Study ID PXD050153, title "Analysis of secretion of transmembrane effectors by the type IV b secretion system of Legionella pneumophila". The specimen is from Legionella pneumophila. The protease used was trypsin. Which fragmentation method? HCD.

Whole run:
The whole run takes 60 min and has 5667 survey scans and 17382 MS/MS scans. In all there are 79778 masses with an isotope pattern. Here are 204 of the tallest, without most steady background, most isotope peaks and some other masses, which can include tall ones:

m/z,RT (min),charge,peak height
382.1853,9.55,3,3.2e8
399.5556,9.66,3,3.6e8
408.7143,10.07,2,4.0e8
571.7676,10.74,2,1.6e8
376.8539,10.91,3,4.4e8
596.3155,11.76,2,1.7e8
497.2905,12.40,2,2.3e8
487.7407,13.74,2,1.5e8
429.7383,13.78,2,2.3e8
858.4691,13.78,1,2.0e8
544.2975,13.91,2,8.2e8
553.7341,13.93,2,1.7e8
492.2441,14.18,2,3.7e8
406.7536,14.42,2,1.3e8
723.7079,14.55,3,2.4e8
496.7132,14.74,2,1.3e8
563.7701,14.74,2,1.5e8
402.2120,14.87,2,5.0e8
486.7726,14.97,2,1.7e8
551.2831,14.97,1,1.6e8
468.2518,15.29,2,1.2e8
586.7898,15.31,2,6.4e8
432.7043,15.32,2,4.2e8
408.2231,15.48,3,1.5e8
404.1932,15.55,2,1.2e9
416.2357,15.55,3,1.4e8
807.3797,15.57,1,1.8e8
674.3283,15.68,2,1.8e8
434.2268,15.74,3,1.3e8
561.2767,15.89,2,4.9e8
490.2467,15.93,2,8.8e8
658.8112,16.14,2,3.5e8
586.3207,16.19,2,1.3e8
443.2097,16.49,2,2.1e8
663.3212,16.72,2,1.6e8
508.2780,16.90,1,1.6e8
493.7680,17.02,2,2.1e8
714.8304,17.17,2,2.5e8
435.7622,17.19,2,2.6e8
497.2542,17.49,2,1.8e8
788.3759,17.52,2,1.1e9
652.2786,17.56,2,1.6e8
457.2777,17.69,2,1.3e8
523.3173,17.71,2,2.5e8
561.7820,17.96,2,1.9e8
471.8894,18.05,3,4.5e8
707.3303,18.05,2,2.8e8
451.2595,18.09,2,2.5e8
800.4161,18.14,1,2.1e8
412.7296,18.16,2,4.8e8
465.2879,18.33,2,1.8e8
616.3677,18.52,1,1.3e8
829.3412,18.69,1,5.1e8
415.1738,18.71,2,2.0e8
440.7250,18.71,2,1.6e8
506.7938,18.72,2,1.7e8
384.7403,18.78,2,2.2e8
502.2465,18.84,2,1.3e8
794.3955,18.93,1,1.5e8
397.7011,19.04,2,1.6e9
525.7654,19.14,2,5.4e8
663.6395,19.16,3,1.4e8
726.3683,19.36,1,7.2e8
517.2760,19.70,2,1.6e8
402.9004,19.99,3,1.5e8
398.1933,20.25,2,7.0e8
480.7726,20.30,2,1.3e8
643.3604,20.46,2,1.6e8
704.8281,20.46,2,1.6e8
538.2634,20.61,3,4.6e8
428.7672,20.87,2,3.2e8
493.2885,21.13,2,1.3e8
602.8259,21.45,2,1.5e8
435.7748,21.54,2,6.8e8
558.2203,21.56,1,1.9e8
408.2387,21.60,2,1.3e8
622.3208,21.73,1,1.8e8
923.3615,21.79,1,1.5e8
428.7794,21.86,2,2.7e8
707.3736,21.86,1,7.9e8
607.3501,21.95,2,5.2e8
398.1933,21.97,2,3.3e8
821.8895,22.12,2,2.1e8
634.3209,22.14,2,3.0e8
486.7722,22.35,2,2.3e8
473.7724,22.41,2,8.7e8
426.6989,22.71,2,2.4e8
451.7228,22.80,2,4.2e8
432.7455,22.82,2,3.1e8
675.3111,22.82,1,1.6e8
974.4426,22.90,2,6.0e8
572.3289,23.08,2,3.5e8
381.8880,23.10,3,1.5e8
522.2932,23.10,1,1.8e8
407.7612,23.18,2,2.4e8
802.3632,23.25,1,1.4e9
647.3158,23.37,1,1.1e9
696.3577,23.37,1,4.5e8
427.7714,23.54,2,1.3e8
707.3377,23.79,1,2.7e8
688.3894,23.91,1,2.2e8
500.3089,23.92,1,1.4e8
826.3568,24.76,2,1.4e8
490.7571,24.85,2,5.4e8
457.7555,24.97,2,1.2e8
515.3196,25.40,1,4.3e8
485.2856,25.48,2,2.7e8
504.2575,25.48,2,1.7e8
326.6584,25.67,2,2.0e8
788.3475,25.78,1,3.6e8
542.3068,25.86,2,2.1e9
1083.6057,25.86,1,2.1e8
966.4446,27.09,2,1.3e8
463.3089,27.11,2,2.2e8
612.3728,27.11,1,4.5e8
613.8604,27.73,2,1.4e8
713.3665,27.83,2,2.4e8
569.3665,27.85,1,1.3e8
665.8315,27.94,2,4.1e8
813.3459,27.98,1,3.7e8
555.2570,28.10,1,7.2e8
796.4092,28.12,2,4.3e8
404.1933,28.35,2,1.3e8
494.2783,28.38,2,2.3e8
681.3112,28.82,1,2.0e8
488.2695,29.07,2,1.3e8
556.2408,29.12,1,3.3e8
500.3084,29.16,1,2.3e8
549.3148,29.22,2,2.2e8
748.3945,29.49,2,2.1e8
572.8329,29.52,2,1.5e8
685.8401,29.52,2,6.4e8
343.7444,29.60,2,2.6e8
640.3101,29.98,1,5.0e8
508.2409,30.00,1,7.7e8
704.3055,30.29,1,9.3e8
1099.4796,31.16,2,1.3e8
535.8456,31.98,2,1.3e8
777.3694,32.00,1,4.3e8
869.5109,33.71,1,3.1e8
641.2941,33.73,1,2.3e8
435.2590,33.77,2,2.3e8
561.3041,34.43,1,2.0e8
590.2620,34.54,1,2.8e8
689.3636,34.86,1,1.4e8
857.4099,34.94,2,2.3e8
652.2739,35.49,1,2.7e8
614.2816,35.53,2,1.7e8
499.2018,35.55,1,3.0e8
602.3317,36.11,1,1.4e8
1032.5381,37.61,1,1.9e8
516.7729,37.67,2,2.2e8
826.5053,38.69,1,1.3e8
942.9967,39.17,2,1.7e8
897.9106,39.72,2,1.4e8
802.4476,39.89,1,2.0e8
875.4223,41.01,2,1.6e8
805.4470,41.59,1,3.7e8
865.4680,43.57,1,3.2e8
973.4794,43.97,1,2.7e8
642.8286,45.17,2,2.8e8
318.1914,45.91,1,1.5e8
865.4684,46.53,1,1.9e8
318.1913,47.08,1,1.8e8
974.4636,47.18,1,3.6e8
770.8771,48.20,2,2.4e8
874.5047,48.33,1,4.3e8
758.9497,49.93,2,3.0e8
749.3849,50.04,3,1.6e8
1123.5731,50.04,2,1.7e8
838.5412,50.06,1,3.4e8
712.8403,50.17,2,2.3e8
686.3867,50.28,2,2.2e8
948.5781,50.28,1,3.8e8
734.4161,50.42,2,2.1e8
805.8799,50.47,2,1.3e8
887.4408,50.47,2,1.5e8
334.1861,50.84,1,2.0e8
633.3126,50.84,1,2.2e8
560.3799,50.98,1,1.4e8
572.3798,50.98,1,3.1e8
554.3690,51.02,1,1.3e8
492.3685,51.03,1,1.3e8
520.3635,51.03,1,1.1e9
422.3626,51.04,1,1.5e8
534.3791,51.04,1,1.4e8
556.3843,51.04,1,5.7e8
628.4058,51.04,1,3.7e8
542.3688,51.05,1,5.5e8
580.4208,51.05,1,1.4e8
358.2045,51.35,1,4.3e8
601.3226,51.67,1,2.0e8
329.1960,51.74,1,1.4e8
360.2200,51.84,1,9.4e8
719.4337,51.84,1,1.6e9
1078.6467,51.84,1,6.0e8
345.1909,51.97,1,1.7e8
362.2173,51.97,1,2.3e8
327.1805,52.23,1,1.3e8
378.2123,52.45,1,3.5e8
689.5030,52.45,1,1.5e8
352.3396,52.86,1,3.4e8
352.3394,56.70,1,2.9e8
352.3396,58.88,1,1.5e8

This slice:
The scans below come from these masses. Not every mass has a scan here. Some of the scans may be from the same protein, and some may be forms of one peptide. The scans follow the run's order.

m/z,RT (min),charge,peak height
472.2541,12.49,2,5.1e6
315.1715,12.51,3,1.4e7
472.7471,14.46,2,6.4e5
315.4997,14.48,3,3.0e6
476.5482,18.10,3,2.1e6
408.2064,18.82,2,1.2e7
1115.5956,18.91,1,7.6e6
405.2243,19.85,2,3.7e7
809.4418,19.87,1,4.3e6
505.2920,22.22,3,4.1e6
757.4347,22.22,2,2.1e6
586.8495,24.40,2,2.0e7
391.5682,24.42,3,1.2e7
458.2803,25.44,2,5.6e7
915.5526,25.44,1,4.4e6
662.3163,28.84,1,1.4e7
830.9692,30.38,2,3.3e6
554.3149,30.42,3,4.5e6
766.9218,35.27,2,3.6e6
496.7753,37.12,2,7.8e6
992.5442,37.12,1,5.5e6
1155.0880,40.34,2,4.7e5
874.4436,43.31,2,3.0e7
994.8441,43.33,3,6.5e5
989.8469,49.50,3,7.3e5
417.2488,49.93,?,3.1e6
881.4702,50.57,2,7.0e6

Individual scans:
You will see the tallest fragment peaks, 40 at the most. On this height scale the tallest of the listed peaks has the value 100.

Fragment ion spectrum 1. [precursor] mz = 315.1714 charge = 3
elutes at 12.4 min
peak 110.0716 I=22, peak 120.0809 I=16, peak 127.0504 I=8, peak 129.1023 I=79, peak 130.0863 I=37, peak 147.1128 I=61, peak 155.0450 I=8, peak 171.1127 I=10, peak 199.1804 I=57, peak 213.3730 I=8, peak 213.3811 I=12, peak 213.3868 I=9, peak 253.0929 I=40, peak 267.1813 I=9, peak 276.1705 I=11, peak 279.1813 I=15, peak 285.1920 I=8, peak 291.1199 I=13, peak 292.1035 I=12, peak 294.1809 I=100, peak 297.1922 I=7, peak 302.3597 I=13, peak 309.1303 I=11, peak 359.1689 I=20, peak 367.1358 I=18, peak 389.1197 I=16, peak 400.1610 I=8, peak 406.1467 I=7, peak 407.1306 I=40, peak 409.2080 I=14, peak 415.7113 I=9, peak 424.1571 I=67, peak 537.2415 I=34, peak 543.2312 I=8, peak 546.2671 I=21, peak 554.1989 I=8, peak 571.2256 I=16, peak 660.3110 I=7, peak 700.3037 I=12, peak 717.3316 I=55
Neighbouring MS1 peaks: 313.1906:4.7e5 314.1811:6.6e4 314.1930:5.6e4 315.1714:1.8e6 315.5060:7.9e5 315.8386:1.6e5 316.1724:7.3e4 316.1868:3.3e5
Putative peptide: IIGNHDFK
Estimated confidence: 99%
Source protein: Outer membrane protein assembly factor BamA (bamA, Q5ZY66)
Peak labels: {"y1": 147.11, "y2": 294.18, "y3": 409.21, "y4": 546.27, "y5": 660.31, "y6": 717.33, "y6++": 359.17, "y7++": 415.71, "y1-H2O": 129.10, "y1-NH3": 130.09, "y2-H2O": 276.17, "y6-NH3": 700.30, "a2": 199.18, "int IG": 171.11, "int HD": 253.09, "int GNH": 309.13, "int NHD": 367.14, "int HDF": 400.16, "int GNHD": 424.16, "immonium H": 110.07, "immonium F": 120.08}

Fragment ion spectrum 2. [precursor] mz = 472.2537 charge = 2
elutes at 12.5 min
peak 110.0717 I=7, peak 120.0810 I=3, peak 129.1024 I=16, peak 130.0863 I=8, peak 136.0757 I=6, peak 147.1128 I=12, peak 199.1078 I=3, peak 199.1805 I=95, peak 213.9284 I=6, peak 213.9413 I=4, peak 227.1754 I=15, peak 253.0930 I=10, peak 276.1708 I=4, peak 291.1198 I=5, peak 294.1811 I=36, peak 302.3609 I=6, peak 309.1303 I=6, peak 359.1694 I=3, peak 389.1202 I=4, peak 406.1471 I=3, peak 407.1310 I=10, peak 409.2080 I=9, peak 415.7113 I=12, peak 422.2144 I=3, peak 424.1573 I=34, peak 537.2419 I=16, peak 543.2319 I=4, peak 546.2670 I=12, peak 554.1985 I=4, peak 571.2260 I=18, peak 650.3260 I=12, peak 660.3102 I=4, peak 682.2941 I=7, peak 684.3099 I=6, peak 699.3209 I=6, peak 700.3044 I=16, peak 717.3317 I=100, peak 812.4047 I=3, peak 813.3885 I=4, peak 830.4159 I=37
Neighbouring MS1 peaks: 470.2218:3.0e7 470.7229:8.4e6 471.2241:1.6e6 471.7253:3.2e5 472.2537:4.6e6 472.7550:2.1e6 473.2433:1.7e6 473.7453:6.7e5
The same neutral mass as scan 1, at another charge and at about the same time. The peaks in common include that scan's y1, y2, y3, y4, y5, y6, y6++ and y7++.
Putative peptide: IIGNHDFK
Estimated confidence: 99%
Source protein: Outer membrane protein assembly factor BamA (bamA, Q5ZY66)
Peak labels: {"y1": 147.11, "y2": 294.18, "y3": 409.21, "y4": 546.27, "y5": 660.31, "y6": 717.33, "y6++": 359.17, "y7": 830.42, "y7++": 415.71, "b2": 227.18, "b6": 650.33, "y1-H2O": 129.10, "y1-NH3": 130.09, "y2-H2O": 276.17, "y6-H2O": 699.32, "y6-NH3": 700.30, "y7-H2O": 812.40, "y7-NH3": 813.39, "a2": 199.18, "int HD": 253.09, "int GNH": 309.13, "int IGNH": 422.21, "int GNHD": 424.16, "immonium H": 110.07, "immonium F": 120.08}

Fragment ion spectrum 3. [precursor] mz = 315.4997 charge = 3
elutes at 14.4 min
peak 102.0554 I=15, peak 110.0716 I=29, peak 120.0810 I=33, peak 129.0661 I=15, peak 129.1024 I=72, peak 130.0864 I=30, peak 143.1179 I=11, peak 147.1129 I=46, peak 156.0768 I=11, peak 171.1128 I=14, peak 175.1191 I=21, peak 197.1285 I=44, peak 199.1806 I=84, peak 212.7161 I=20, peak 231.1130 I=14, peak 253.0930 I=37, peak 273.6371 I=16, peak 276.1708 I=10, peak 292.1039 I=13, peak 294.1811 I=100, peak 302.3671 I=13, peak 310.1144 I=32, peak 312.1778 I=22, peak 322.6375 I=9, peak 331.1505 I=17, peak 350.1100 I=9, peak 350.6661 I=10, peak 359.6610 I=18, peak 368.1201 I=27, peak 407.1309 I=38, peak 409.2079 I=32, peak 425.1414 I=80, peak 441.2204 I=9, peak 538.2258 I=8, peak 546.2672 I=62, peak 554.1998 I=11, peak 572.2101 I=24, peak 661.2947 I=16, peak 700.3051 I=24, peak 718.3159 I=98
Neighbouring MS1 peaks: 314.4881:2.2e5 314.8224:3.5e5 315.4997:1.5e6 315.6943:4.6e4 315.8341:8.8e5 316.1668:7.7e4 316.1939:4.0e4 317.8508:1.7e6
Against scan 2, the neutral mass is about 0.98 Da heavier. Shared peaks include that scan's y1, y2, y3 and y4. Shifted by that mass, divided by the ion's charge: scan 2's y5 to 661.29, y6 to 718.32, y6++ to 359.66.
Putative peptide: IIGN(+0.98)HDFK
Estimated confidence: 99%
Source protein: Outer membrane protein assembly factor BamA (bamA, Q5ZY66)
Peak labels: {"y1": 147.11, "y2": 294.18, "y3": 409.21, "y4": 546.27, "y4++": 273.64, "y5": 661.29, "y5++": 331.15, "y6": 718.32, "y6++": 359.66, "y1-H2O": 129.10, "y1-NH3": 130.09, "y2-H2O": 276.17, "y5-NH3++": 322.64, "y6-H2O": 700.31, "a2": 199.18, "int IG-CO": 143.12, "int IG": 171.11, "int N(+0.98)H": 253.09, "int GN(+0.98)H": 310.11, "int N(+0.98)HD": 368.12, "int GN(+0.98)HD": 425.14, "immonium H": 110.07, "immonium F": 120.08}

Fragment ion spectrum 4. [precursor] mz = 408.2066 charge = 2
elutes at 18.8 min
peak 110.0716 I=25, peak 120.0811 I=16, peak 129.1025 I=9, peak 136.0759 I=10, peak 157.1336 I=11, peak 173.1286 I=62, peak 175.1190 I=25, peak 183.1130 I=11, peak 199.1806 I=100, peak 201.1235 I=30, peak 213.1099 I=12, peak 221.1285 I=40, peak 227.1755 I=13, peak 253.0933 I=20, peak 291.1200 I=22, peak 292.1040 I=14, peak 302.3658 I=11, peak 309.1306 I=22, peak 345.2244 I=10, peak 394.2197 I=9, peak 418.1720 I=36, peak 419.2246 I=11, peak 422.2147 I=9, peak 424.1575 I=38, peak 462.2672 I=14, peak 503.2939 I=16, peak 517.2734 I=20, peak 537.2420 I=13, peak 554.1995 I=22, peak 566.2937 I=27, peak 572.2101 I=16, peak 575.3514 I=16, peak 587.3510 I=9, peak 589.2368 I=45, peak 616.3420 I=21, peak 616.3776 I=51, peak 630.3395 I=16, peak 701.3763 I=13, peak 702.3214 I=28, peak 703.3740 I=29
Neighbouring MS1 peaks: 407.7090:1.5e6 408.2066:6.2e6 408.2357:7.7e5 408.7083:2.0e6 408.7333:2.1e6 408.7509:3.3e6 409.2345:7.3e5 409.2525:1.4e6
Compared with scan 2, the neutral mass is about 128.09 Da lighter. Shared peaks include scan 2's b2. Shifted by that mass: scan 2's y4 to 418.17 (y3 here), y6 to 589.24 (y5 here), y7 to 702.32 (y6 here).
Putative peptide: IIGNHDF
Estimated confidence: 85%
Source protein: Outer membrane protein assembly factor BamA (bamA, Q5ZY66)
Peak labels: {"y3": 418.17, "y5": 589.24, "y6": 702.32, "b2": 227.18, "y5-NH3": 572.21, "a2": 199.18, "int GNH": 309.13, "int IGNH": 422.21, "int GNHD": 424.16, "immonium H": 110.07, "immonium F": 120.08}

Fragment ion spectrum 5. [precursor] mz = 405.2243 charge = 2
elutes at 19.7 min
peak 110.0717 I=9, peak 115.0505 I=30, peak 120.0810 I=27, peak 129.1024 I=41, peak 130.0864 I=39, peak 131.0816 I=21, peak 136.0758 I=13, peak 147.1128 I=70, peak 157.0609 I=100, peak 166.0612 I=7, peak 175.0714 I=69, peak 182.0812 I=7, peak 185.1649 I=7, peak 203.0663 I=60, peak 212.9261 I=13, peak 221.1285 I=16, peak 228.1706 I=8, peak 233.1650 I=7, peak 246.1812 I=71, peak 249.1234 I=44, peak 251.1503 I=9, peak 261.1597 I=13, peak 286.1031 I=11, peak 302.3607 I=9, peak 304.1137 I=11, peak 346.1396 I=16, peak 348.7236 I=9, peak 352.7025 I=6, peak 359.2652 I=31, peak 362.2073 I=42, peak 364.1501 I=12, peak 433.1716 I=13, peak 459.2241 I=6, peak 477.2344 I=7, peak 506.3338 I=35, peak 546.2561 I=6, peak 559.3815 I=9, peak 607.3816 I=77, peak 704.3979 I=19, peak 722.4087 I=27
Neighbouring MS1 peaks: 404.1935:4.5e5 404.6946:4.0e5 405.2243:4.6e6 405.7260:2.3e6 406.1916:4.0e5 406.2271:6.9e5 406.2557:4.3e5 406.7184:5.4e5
Putative peptide: SDTFIVK
Estimated confidence: 99%
Source protein: Outer membrane protein assembly factor BamA (bamA, Q5ZY66)
Peak labels: {"y1": 147.11, "y2": 246.18, "y3": 359.27, "y4": 506.33, "y5": 607.38, "y6": 722.41, "b2": 203.07, "b3": 304.11, "y1-H2O": 129.10, "y1-NH3": 130.09, "y2-H2O": 228.17, "y6-H2O": 704.40, "y6-H2O++": 352.70, "b3-H2O": 286.10, "b4-H2O": 433.17, "b5-H2O": 546.26, "a2": 175.07, "int TF-CO": 221.13, "int FI-CO": 233.17, "int TF": 249.12, "int FI": 261.16, "int DTF-H2O": 346.14, "int TFI": 362.21, "int DTF": 364.15, "int DTFI": 477.23, "immonium F": 120.08}

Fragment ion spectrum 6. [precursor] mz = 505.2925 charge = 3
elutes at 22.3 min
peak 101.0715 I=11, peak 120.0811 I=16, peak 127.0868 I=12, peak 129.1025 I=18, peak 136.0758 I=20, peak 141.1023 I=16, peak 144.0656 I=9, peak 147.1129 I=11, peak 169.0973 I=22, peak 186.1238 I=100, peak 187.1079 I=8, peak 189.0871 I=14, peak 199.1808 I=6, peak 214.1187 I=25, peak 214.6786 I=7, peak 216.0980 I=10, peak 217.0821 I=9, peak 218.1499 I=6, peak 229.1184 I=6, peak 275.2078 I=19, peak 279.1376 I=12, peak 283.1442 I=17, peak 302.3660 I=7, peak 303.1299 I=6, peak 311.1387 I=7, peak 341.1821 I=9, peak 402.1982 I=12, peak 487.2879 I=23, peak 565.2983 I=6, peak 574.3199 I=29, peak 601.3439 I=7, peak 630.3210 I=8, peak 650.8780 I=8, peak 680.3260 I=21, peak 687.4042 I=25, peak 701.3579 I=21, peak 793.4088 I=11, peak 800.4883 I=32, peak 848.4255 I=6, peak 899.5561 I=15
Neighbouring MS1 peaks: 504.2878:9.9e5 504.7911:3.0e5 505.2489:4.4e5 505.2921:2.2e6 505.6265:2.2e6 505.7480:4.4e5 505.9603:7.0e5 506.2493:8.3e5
Putative peptide: NVVSSQVLLSPDKK
Estimated confidence: 99%
Source protein: Outer membrane protein assembly factor BamA (bamA, Q5ZY66)
Peak labels: {"y1": 147.11, "y2": 275.21, "y4": 487.29, "y5": 574.32, "y6": 687.40, "y7": 800.49, "y8": 899.56, "y11++": 601.34, "y12++": 650.88, "b2": 214.12, "y1-H2O": 129.10, "y3-NH3++": 187.11, "a2": 186.12, "int SQ": 216.10, "int SSQ": 303.13, "int PDK": 341.18, "int VSSQ": 402.20, "immonium Q": 101.07}

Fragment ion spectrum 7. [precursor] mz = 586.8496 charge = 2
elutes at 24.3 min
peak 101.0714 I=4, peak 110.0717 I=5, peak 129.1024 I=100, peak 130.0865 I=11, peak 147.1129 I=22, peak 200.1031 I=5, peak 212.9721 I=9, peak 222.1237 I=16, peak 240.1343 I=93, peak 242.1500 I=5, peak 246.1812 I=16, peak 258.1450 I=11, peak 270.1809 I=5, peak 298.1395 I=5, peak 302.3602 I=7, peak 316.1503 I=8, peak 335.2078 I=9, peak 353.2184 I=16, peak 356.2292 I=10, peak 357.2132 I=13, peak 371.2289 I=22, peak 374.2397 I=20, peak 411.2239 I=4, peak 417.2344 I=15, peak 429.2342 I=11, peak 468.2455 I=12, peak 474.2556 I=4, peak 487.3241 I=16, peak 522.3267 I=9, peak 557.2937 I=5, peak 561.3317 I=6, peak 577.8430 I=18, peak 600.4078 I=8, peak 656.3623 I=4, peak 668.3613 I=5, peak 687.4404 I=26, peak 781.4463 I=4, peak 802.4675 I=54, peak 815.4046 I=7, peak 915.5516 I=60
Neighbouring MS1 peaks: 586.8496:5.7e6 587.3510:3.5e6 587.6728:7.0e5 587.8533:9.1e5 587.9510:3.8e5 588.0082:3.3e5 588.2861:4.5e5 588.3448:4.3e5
Putative peptide: EKIDSLIQVK
Estimated confidence: 99%
Source protein: Outer membrane protein assembly factor BamA (bamA, Q5ZY66)
Peak labels: {"y1": 147.11, "y2": 246.18, "y3": 374.24, "y4": 487.32, "y5": 600.41, "y6": 687.44, "y7": 802.47, "y8": 915.55, "y9++": 522.33, "b2": 258.15, "b3": 371.23, "y1-H2O": 129.10, "y1-NH3": 130.09, "y3-H2O": 356.23, "y3-NH3": 357.21, "b2-H2O": 240.13, "b3-H2O": 353.22, "b4-H2O": 468.25, "b6-H2O": 668.36, "b7-H2O": 781.45, "p-H2O++": 577.84, "int IQ": 242.15, "int IDS-H2O": 298.14, "int IDS": 316.15, "int IDSL": 429.23, "immonium Q": 101.07}

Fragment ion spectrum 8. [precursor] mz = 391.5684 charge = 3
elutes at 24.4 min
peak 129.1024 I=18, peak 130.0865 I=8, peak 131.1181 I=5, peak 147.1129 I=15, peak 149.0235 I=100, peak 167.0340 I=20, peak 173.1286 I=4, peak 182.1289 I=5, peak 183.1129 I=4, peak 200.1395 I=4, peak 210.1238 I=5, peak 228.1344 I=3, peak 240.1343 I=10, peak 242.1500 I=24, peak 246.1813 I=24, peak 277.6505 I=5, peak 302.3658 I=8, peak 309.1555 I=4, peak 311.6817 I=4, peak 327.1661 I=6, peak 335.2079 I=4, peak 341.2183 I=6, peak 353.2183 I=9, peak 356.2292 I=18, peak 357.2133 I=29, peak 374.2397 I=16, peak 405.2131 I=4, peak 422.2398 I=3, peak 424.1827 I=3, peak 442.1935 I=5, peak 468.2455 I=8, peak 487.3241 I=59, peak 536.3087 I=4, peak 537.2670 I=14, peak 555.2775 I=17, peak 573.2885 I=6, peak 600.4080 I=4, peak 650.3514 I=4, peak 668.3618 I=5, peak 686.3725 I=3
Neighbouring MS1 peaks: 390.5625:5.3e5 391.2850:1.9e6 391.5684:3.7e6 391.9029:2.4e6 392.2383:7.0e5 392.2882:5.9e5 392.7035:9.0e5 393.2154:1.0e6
The same neutral mass as scan 7, in a different charge state and at about the same time. Shared peaks include scan 7's y1, y2, y3, y4 and y5.
Putative peptide: EKIDSLIQVK
Estimated confidence: 99%
Source protein: Outer membrane protein assembly factor BamA (bamA, Q5ZY66)
Peak labels: {"y1": 147.11, "y2": 246.18, "y3": 374.24, "y4": 487.32, "y5": 600.41, "b5": 573.29, "b6": 686.37, "y1-H2O": 129.10, "y1-NH3": 130.09, "y3-H2O": 356.23, "y3-NH3": 357.21, "b2-H2O": 240.13, "b3-H2O": 353.22, "b4-H2O": 468.25, "b5-H2O": 555.28, "b6-H2O": 668.36, "int QV-CO": 200.14, "int QV": 228.13, "int IQ": 242.15, "int IQV": 341.22}

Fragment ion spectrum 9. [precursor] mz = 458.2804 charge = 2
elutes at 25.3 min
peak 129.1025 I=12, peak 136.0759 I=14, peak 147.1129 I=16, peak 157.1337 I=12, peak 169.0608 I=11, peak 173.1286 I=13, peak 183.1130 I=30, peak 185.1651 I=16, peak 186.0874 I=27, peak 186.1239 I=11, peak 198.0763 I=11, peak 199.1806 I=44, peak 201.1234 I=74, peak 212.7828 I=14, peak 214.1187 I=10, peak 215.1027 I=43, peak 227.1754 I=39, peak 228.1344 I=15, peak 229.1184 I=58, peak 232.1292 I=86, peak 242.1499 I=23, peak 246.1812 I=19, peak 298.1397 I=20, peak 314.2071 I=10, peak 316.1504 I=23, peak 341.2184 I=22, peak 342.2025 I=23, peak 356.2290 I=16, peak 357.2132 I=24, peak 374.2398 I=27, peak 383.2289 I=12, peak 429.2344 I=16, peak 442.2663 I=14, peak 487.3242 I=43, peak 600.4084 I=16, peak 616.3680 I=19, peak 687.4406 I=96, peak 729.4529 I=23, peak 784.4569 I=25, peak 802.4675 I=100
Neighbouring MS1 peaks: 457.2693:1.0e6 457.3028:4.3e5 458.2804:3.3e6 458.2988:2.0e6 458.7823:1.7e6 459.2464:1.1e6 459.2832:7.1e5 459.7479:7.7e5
Relative to scan 8, the neutral mass is about 257.14 Da lighter. Shared peaks include scan 8's y1, y2, y3, y4 and y5. Moved by the same mass: that scan's b5 to 316.15 (b3 here), b6 to 429.23 (b4 here).
Putative peptide: IDSLIQVK
Estimated confidence: 99%
Source protein: Outer membrane protein assembly factor BamA (bamA, Q5ZY66)
Peak labels: {"y1": 147.11, "y2": 246.18, "y3": 374.24, "y4": 487.32, "y5": 600.41, "y6": 687.44, "y7": 802.47, "b2": 229.12, "b3": 316.15, "b4": 429.23, "y1-H2O": 129.10, "y3-H2O": 356.23, "y3-NH3": 357.21, "y7-H2O": 784.46, "b3-H2O": 298.14, "a2": 201.12, "int LI-CO": 199.18, "int LI": 227.18, "int QV": 228.13, "int IQ": 242.15, "int SLI": 314.21, "int IQV": 341.22, "int SLIQ": 442.27}

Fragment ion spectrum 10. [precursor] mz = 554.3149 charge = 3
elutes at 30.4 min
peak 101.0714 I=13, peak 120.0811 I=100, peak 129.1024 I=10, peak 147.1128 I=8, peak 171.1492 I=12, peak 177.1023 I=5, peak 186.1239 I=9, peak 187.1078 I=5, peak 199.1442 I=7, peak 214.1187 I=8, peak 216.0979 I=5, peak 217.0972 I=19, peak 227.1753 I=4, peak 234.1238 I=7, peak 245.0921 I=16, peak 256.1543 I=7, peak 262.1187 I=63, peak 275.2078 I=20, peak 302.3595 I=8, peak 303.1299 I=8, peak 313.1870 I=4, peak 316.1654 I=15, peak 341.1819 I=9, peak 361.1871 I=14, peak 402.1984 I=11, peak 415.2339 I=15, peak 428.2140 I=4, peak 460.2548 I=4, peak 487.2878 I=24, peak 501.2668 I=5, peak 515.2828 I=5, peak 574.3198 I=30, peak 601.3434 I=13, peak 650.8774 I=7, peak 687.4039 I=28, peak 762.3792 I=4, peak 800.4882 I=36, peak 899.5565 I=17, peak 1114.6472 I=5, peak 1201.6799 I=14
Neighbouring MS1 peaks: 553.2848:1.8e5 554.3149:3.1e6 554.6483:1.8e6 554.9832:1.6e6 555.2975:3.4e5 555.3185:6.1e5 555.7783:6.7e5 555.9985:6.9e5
Relative to scan 6, the neutral mass is about 147.07 Da heavier. Shared peaks include that scan's y2, y4, y5, y6, y7, y8, y11++ and y12++. Moved by the same mass: scan 6's b2 to 361.19 (b3 here).
Putative peptide: FNVVSSQVLLSPDKK
Estimated confidence: 99%
Source protein: Outer membrane protein assembly factor BamA (bamA, Q5ZY66)
Peak labels: {"y1": 147.11, "y2": 275.21, "y4": 487.29, "y5": 574.32, "y6": 687.40, "y7": 800.49, "y8": 899.56, "y10": 1114.65, "y11": 1201.68, "y11++": 601.34, "y12++": 650.88, "b2": 262.12, "b3": 361.19, "b4": 460.25, "b7": 762.38, "y1-H2O": 129.10, "y3-NH3++": 187.11, "b2-NH3": 245.09, "a2": 234.12, "int VV-CO": 171.15, "int NV-CO": 186.12, "int VV": 199.14, "int NV": 214.12, "int SQ": 216.10, "int LL": 227.18, "int SSQ": 303.13, "int NVV": 313.19, "int PDK": 341.18, "int VSSQ": 402.20, "int SPDK": 428.21, "immonium Q": 101.07, "immonium F": 120.08}

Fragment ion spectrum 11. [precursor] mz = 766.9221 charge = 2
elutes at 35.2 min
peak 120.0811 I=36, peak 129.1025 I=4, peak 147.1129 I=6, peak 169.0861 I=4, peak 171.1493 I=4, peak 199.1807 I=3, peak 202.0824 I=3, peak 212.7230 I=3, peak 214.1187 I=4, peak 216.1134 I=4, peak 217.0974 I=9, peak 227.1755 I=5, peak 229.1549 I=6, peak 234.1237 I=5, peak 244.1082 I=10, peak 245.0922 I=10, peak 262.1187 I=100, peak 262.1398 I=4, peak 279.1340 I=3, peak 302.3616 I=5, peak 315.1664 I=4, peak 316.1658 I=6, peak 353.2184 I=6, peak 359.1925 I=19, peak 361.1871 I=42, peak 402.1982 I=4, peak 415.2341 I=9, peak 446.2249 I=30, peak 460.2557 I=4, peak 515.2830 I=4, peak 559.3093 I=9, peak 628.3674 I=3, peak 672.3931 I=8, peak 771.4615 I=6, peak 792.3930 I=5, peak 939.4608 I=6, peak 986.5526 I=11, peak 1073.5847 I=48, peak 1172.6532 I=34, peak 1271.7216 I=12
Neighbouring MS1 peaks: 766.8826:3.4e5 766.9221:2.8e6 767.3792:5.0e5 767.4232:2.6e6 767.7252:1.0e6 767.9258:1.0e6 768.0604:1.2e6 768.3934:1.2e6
Relative to scan 10, the neutral mass is about 128.09 Da lighter. Recurring here: scan 10's b2, b3, b4 and y1. Moved by the same mass: that scan's y4 to 359.19 (y3 here), y5 to 446.22 (y4 here), y6 to 559.31 (y5 here), y7 to 672.39 (y6 here), y8 to 771.46 (y7 here).
Putative peptide: FNVVSSQVLLSPDK
Estimated confidence: 99%
Source protein: Outer membrane protein assembly factor BamA (bamA, Q5ZY66)
Peak labels: {"y1": 147.11, "y2": 262.14, "y3": 359.19, "y4": 446.22, "y5": 559.31, "y6": 672.39, "y7": 771.46, "y9": 986.55, "y10": 1073.58, "y11": 1172.65, "b2": 262.12, "b3": 361.19, "b4": 460.26, "y1-H2O": 129.10, "b2-H2O": 244.11, "b2-NH3": 245.09, "a2": 234.12, "int LL-CO": 199.18, "int NV": 214.12, "int LL": 227.18, "int SQV": 315.17, "int VSSQ": 402.20, "immonium F": 120.08}

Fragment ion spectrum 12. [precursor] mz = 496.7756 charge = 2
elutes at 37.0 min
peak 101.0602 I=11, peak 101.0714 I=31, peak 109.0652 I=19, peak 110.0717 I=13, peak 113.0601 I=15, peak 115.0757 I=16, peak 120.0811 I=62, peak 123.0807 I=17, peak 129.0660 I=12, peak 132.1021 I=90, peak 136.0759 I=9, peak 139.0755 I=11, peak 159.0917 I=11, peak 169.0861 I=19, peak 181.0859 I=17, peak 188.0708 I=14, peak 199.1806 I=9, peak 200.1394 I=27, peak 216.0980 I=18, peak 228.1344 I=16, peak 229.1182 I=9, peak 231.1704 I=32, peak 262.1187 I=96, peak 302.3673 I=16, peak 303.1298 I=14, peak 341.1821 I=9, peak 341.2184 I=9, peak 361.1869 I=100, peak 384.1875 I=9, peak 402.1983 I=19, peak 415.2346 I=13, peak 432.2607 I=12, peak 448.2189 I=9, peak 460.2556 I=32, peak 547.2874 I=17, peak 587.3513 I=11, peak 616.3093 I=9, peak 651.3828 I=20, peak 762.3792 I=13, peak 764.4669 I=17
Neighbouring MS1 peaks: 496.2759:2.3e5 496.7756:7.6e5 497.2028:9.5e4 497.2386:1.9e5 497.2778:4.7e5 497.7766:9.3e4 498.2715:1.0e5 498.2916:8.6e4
Against scan 11, the neutral mass is about 540.29 Da lighter. The peaks in common include that scan's b2, b3 and b4. Moved by the same mass: scan 11's y6 to 132.10 (y1 here), y7 to 231.17 (y2 here).
Putative peptide: FNVVSSQVL
Estimated confidence: 99%
Source protein: Outer membrane protein assembly factor BamA (bamA, Q5ZY66)
Peak labels: {"y1": 132.10, "y2": 231.17, "b2": 262.12, "b3": 361.19, "b4": 460.26, "b5": 547.29, "b7": 762.38, "y3-H2O": 341.22, "b6-H2O": 616.31, "a4": 432.26, "int QV-CO": 200.14, "int SQ": 216.10, "int QV": 228.13, "int SSQ": 303.13, "int VSSQ": 402.20, "immonium Q": 101.07, "immonium F": 120.08}

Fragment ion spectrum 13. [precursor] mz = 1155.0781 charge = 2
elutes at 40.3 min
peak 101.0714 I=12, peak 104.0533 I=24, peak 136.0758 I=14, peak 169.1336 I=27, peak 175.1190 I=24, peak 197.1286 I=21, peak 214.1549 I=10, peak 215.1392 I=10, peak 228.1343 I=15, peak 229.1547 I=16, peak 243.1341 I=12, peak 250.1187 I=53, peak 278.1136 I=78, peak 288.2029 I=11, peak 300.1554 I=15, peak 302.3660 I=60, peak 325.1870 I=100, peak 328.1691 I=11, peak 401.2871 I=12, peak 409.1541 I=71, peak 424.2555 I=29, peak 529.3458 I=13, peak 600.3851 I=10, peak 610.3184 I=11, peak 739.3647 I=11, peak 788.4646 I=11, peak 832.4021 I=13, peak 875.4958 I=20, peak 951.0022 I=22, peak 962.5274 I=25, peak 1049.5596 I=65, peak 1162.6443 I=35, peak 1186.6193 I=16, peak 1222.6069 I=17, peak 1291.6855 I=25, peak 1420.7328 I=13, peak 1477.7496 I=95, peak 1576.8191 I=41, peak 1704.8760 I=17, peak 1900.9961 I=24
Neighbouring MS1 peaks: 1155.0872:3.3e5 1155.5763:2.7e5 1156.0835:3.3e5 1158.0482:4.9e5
Putative peptide: NYMPVQVGEEISSSSTAQIIR
Estimated confidence: 99%
Source protein: Outer membrane protein assembly factor BamA (bamA, Q5ZY66)
Peak labels: {"y1": 175.12, "y2": 288.20, "y3": 401.29, "y4": 529.35, "y5": 600.39, "y7": 788.46, "y8": 875.50, "y9": 962.53, "y10": 1049.56, "y11": 1162.64, "y12": 1291.69, "y13": 1420.73, "y14": 1477.75, "y15": 1576.82, "y16": 1704.88, "y18": 1901.00, "y18++": 951.00, "b2": 278.11, "b3": 409.15, "b7": 832.40, "a2": 250.12, "int PV-CO": 169.13, "int PV": 197.13, "int EI-CO": 215.14, "int VQ": 228.13, "int EI": 243.13, "int PVQ": 325.19, "int MPV": 328.17, "int PVQV": 424.26, "int PVQVGE": 610.32, "immonium Q": 101.07, "immonium M": 104.05, "immonium Y": 136.08}

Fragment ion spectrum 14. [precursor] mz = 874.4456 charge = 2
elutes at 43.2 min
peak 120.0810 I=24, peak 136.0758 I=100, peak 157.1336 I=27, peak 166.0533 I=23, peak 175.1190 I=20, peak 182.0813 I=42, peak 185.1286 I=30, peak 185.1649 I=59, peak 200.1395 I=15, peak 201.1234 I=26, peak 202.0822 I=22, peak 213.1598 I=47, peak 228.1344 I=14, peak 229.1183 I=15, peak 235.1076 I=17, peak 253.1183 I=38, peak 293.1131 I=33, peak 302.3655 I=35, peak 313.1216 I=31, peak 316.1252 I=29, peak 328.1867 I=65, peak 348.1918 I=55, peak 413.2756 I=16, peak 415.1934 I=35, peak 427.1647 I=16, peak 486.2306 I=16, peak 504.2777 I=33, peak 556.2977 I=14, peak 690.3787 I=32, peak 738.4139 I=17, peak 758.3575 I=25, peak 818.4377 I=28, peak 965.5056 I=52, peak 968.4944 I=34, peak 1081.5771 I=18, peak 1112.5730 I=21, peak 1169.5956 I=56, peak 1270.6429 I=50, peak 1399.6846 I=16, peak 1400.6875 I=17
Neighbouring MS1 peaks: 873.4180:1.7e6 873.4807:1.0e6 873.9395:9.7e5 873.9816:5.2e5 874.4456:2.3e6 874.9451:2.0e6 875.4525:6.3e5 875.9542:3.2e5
Putative peptide: ALYETGFFQSVSLER selected as M+1
Estimated confidence: 99%
Source protein: Outer membrane protein assembly factor BamA (bamA, Q5ZY66)
Peak labels: {"y1": 175.12, "y4": 504.28, "y6": 690.38, "y7": 818.44, "y8": 965.51, "y9": 1112.57, "y10": 1169.60, "y11": 1270.64, "y12": 1399.68, "b2": 185.13, "b3": 348.19, "a2": 157.13, "int SL": 201.12, "int YE": 293.11, "immonium F": 120.08, "immonium Y": 136.08, "y12 13C": 1400.69}

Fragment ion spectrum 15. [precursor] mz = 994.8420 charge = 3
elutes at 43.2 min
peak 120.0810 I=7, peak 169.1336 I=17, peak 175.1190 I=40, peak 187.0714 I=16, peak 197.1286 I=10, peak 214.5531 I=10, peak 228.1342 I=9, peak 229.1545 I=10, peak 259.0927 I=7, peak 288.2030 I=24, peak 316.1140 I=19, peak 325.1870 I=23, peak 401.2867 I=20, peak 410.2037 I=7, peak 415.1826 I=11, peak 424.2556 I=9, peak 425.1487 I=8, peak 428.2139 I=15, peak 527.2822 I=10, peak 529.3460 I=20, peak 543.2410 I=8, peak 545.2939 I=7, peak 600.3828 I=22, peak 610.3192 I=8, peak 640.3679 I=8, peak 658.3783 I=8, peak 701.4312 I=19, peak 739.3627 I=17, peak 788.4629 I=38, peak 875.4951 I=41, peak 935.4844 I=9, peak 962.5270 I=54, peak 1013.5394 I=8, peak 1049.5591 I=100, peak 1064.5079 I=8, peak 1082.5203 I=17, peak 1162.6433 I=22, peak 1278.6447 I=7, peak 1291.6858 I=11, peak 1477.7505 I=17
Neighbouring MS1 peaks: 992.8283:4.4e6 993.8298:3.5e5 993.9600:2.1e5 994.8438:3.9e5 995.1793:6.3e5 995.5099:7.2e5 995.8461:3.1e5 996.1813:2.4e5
Compared with scan 13, this peptide measures about 673.36 Da heavier. Recurring here: scan 13's y5, y7, y8, y9, y10, y11, y12 and y14. Moved by the same mass: that scan's b3 to 1082.52 (b10 here).
Putative peptide: VSTGTVLNYM(+15.99)PVQVGEEISSSSTAQIIR
Estimated confidence: 99%
Source protein: Outer membrane protein assembly factor BamA (bamA, Q5ZY66)
Peak labels: {"y1": 175.12, "y2": 288.20, "y3": 401.29, "y4": 529.35, "y5": 600.38, "y6": 701.43, "y7": 788.46, "y8": 875.50, "y9": 962.53, "y10": 1049.56, "y11": 1162.64, "y12": 1291.69, "y14": 1477.75, "b6": 545.29, "b7": 658.38, "b9": 935.48, "b10": 1082.52, "b12": 1278.64, "b5-H2O": 428.21, "b6-H2O": 527.28, "b7-H2O": 640.37, "b10-H2O": 1064.51, "int PV-CO": 169.13, "int GE": 187.07, "int PV": 197.13, "int LN": 228.13, "int EE": 259.09, "int GEE": 316.11, "int PVQ": 325.19, "int VGEE": 415.18, "int PVQV": 424.26, "int NYM(+15.99)": 425.15, "int PVQVGE": 610.32}

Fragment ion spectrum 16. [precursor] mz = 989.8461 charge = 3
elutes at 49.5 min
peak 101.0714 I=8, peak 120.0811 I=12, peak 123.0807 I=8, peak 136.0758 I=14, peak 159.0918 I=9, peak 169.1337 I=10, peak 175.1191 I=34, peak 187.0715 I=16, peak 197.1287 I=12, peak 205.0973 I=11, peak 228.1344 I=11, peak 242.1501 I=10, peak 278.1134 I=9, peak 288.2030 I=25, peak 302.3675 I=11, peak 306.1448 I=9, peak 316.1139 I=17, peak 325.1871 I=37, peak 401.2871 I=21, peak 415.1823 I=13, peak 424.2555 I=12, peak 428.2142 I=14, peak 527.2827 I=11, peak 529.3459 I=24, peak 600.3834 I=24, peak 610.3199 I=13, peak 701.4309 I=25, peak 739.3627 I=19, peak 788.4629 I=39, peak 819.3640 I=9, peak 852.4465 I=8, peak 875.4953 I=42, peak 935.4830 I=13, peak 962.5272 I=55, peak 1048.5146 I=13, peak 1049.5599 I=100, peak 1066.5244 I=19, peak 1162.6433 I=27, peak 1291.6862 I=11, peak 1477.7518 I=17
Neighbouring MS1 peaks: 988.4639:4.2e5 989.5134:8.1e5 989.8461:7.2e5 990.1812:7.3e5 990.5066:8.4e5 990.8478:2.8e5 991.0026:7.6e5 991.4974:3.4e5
Putative peptide: VSTGTVLNYMPVQVGEEISSSSTAQIIR selected as M+1
Estimated confidence: 99%
Source protein: Outer membrane protein assembly factor BamA (bamA, Q5ZY66)
Peak labels: {"y1": 175.12, "y2": 288.20, "y3": 401.29, "y4": 529.35, "y5": 600.38, "y6": 701.43, "y7": 788.46, "y8": 875.50, "y9": 962.53, "y10": 1049.56, "y11": 1162.64, "y12": 1291.69, "y14": 1477.75, "b9": 935.48, "b10": 1066.52, "b5-H2O": 428.21, "b6-H2O": 527.28, "b10-H2O": 1048.51, "int PV-CO": 169.13, "int GE": 187.07, "int PV": 197.13, "int LN": 228.13, "int QI": 242.15, "int NY": 278.11, "int GEE": 316.11, "int PVQ": 325.19, "int VGEE": 415.18, "int PVQV": 424.26, "int PVQVGE": 610.32, "immonium Q": 101.07, "immonium Y": 136.08}

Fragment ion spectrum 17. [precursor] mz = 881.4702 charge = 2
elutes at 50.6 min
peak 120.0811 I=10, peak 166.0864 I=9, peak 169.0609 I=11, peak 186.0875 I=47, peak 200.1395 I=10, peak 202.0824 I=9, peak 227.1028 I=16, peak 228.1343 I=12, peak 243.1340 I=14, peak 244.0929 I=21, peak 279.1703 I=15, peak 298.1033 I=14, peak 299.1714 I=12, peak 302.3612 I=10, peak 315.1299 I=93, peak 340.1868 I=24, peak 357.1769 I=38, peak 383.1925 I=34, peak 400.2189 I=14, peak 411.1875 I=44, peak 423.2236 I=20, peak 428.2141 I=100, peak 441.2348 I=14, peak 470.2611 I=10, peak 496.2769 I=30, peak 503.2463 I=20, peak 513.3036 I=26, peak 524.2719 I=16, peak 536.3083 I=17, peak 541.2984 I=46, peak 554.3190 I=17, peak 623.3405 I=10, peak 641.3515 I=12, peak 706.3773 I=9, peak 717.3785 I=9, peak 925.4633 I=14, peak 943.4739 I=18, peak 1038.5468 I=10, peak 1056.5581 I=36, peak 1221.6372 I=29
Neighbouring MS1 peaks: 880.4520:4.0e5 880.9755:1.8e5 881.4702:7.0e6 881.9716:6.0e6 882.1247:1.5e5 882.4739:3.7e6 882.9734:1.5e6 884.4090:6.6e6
Putative peptide: ANELLPELTLSTSNLF
Estimated confidence: 90%
Source protein: Outer membrane protein assembly factor BamA (bamA, Q5ZY66)
Peak labels: {"y1": 166.09, "y2": 279.17, "y11": 1221.64, "b2": 186.09, "b3": 315.13, "b4": 428.21, "b5": 541.30, "b2-NH3": 169.06, "b3-NH3": 298.10, "b4-NH3": 411.19, "b5-NH3": 524.27, "a4": 400.22, "a5": 513.30, "int NL-CO": 200.14, "int SN": 202.08, "int PE": 227.10, "int NL": 228.13, "int EL": 243.13, "int NE": 244.09, "int LPE": 340.19, "int NEL": 357.18, "int PELT": 441.23, "int NELL": 470.26, "int PELTL": 554.32, "int PELTLS": 641.35, "immonium F": 120.08}

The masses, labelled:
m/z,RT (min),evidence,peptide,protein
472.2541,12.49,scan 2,IIGNHDFK,bamA
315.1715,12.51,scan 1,IIGNHDFK,bamA
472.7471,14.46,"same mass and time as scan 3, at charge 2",IIGN(+0.98)HDFK,bamA
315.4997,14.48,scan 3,IIGN(+0.98)HDFK,bamA
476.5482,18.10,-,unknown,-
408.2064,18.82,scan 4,IIGNHDF,bamA
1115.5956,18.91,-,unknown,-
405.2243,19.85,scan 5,SDTFIVK,bamA
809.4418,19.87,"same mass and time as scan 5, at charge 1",SDTFIVK,bamA
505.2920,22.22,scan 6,NVVSSQVLLSPDKK,bamA
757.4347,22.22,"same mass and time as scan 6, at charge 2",NVVSSQVLLSPDKK,bamA
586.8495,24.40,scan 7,EKIDSLIQVK,bamA
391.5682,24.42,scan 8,EKIDSLIQVK,bamA
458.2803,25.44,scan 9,IDSLIQVK,bamA
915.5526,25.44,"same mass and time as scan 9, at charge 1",IDSLIQVK,bamA
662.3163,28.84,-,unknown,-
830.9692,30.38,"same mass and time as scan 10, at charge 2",FNVVSSQVLLSPDKK,bamA
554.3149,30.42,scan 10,FNVVSSQVLLSPDKK,bamA
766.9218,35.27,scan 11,FNVVSSQVLLSPDK,bamA
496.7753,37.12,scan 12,FNVVSSQVL,bamA
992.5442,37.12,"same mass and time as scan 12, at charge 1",FNVVSSQVL,bamA
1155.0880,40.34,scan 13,NYMPVQVGEEISSSSTAQIIR,bamA
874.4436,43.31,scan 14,ALYETGFFQSVSLER selected as M+1,bamA
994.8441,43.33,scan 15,VSTGTVLNYM(+15.99)PVQVGEEISSSSTAQIIR,bamA
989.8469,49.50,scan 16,VSTGTVLNYMPVQVGEEISSSSTAQIIR selected as M+1,bamA
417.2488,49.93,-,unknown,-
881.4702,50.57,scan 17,ANELLPELTLSTSNLF,bamA

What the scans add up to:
- Scans 1, 2, 3, 4, 5, 6, 7, 8, 9, 10, 11, 12, 13, 14, 15, 16 and 17: 13 peptides of Outer membrane protein assembly factor BamA (bamA, Q5ZY66). These scans cover residues 43-49, 59-101, 204-227, 260-274 and 304-313 of its 786 residues.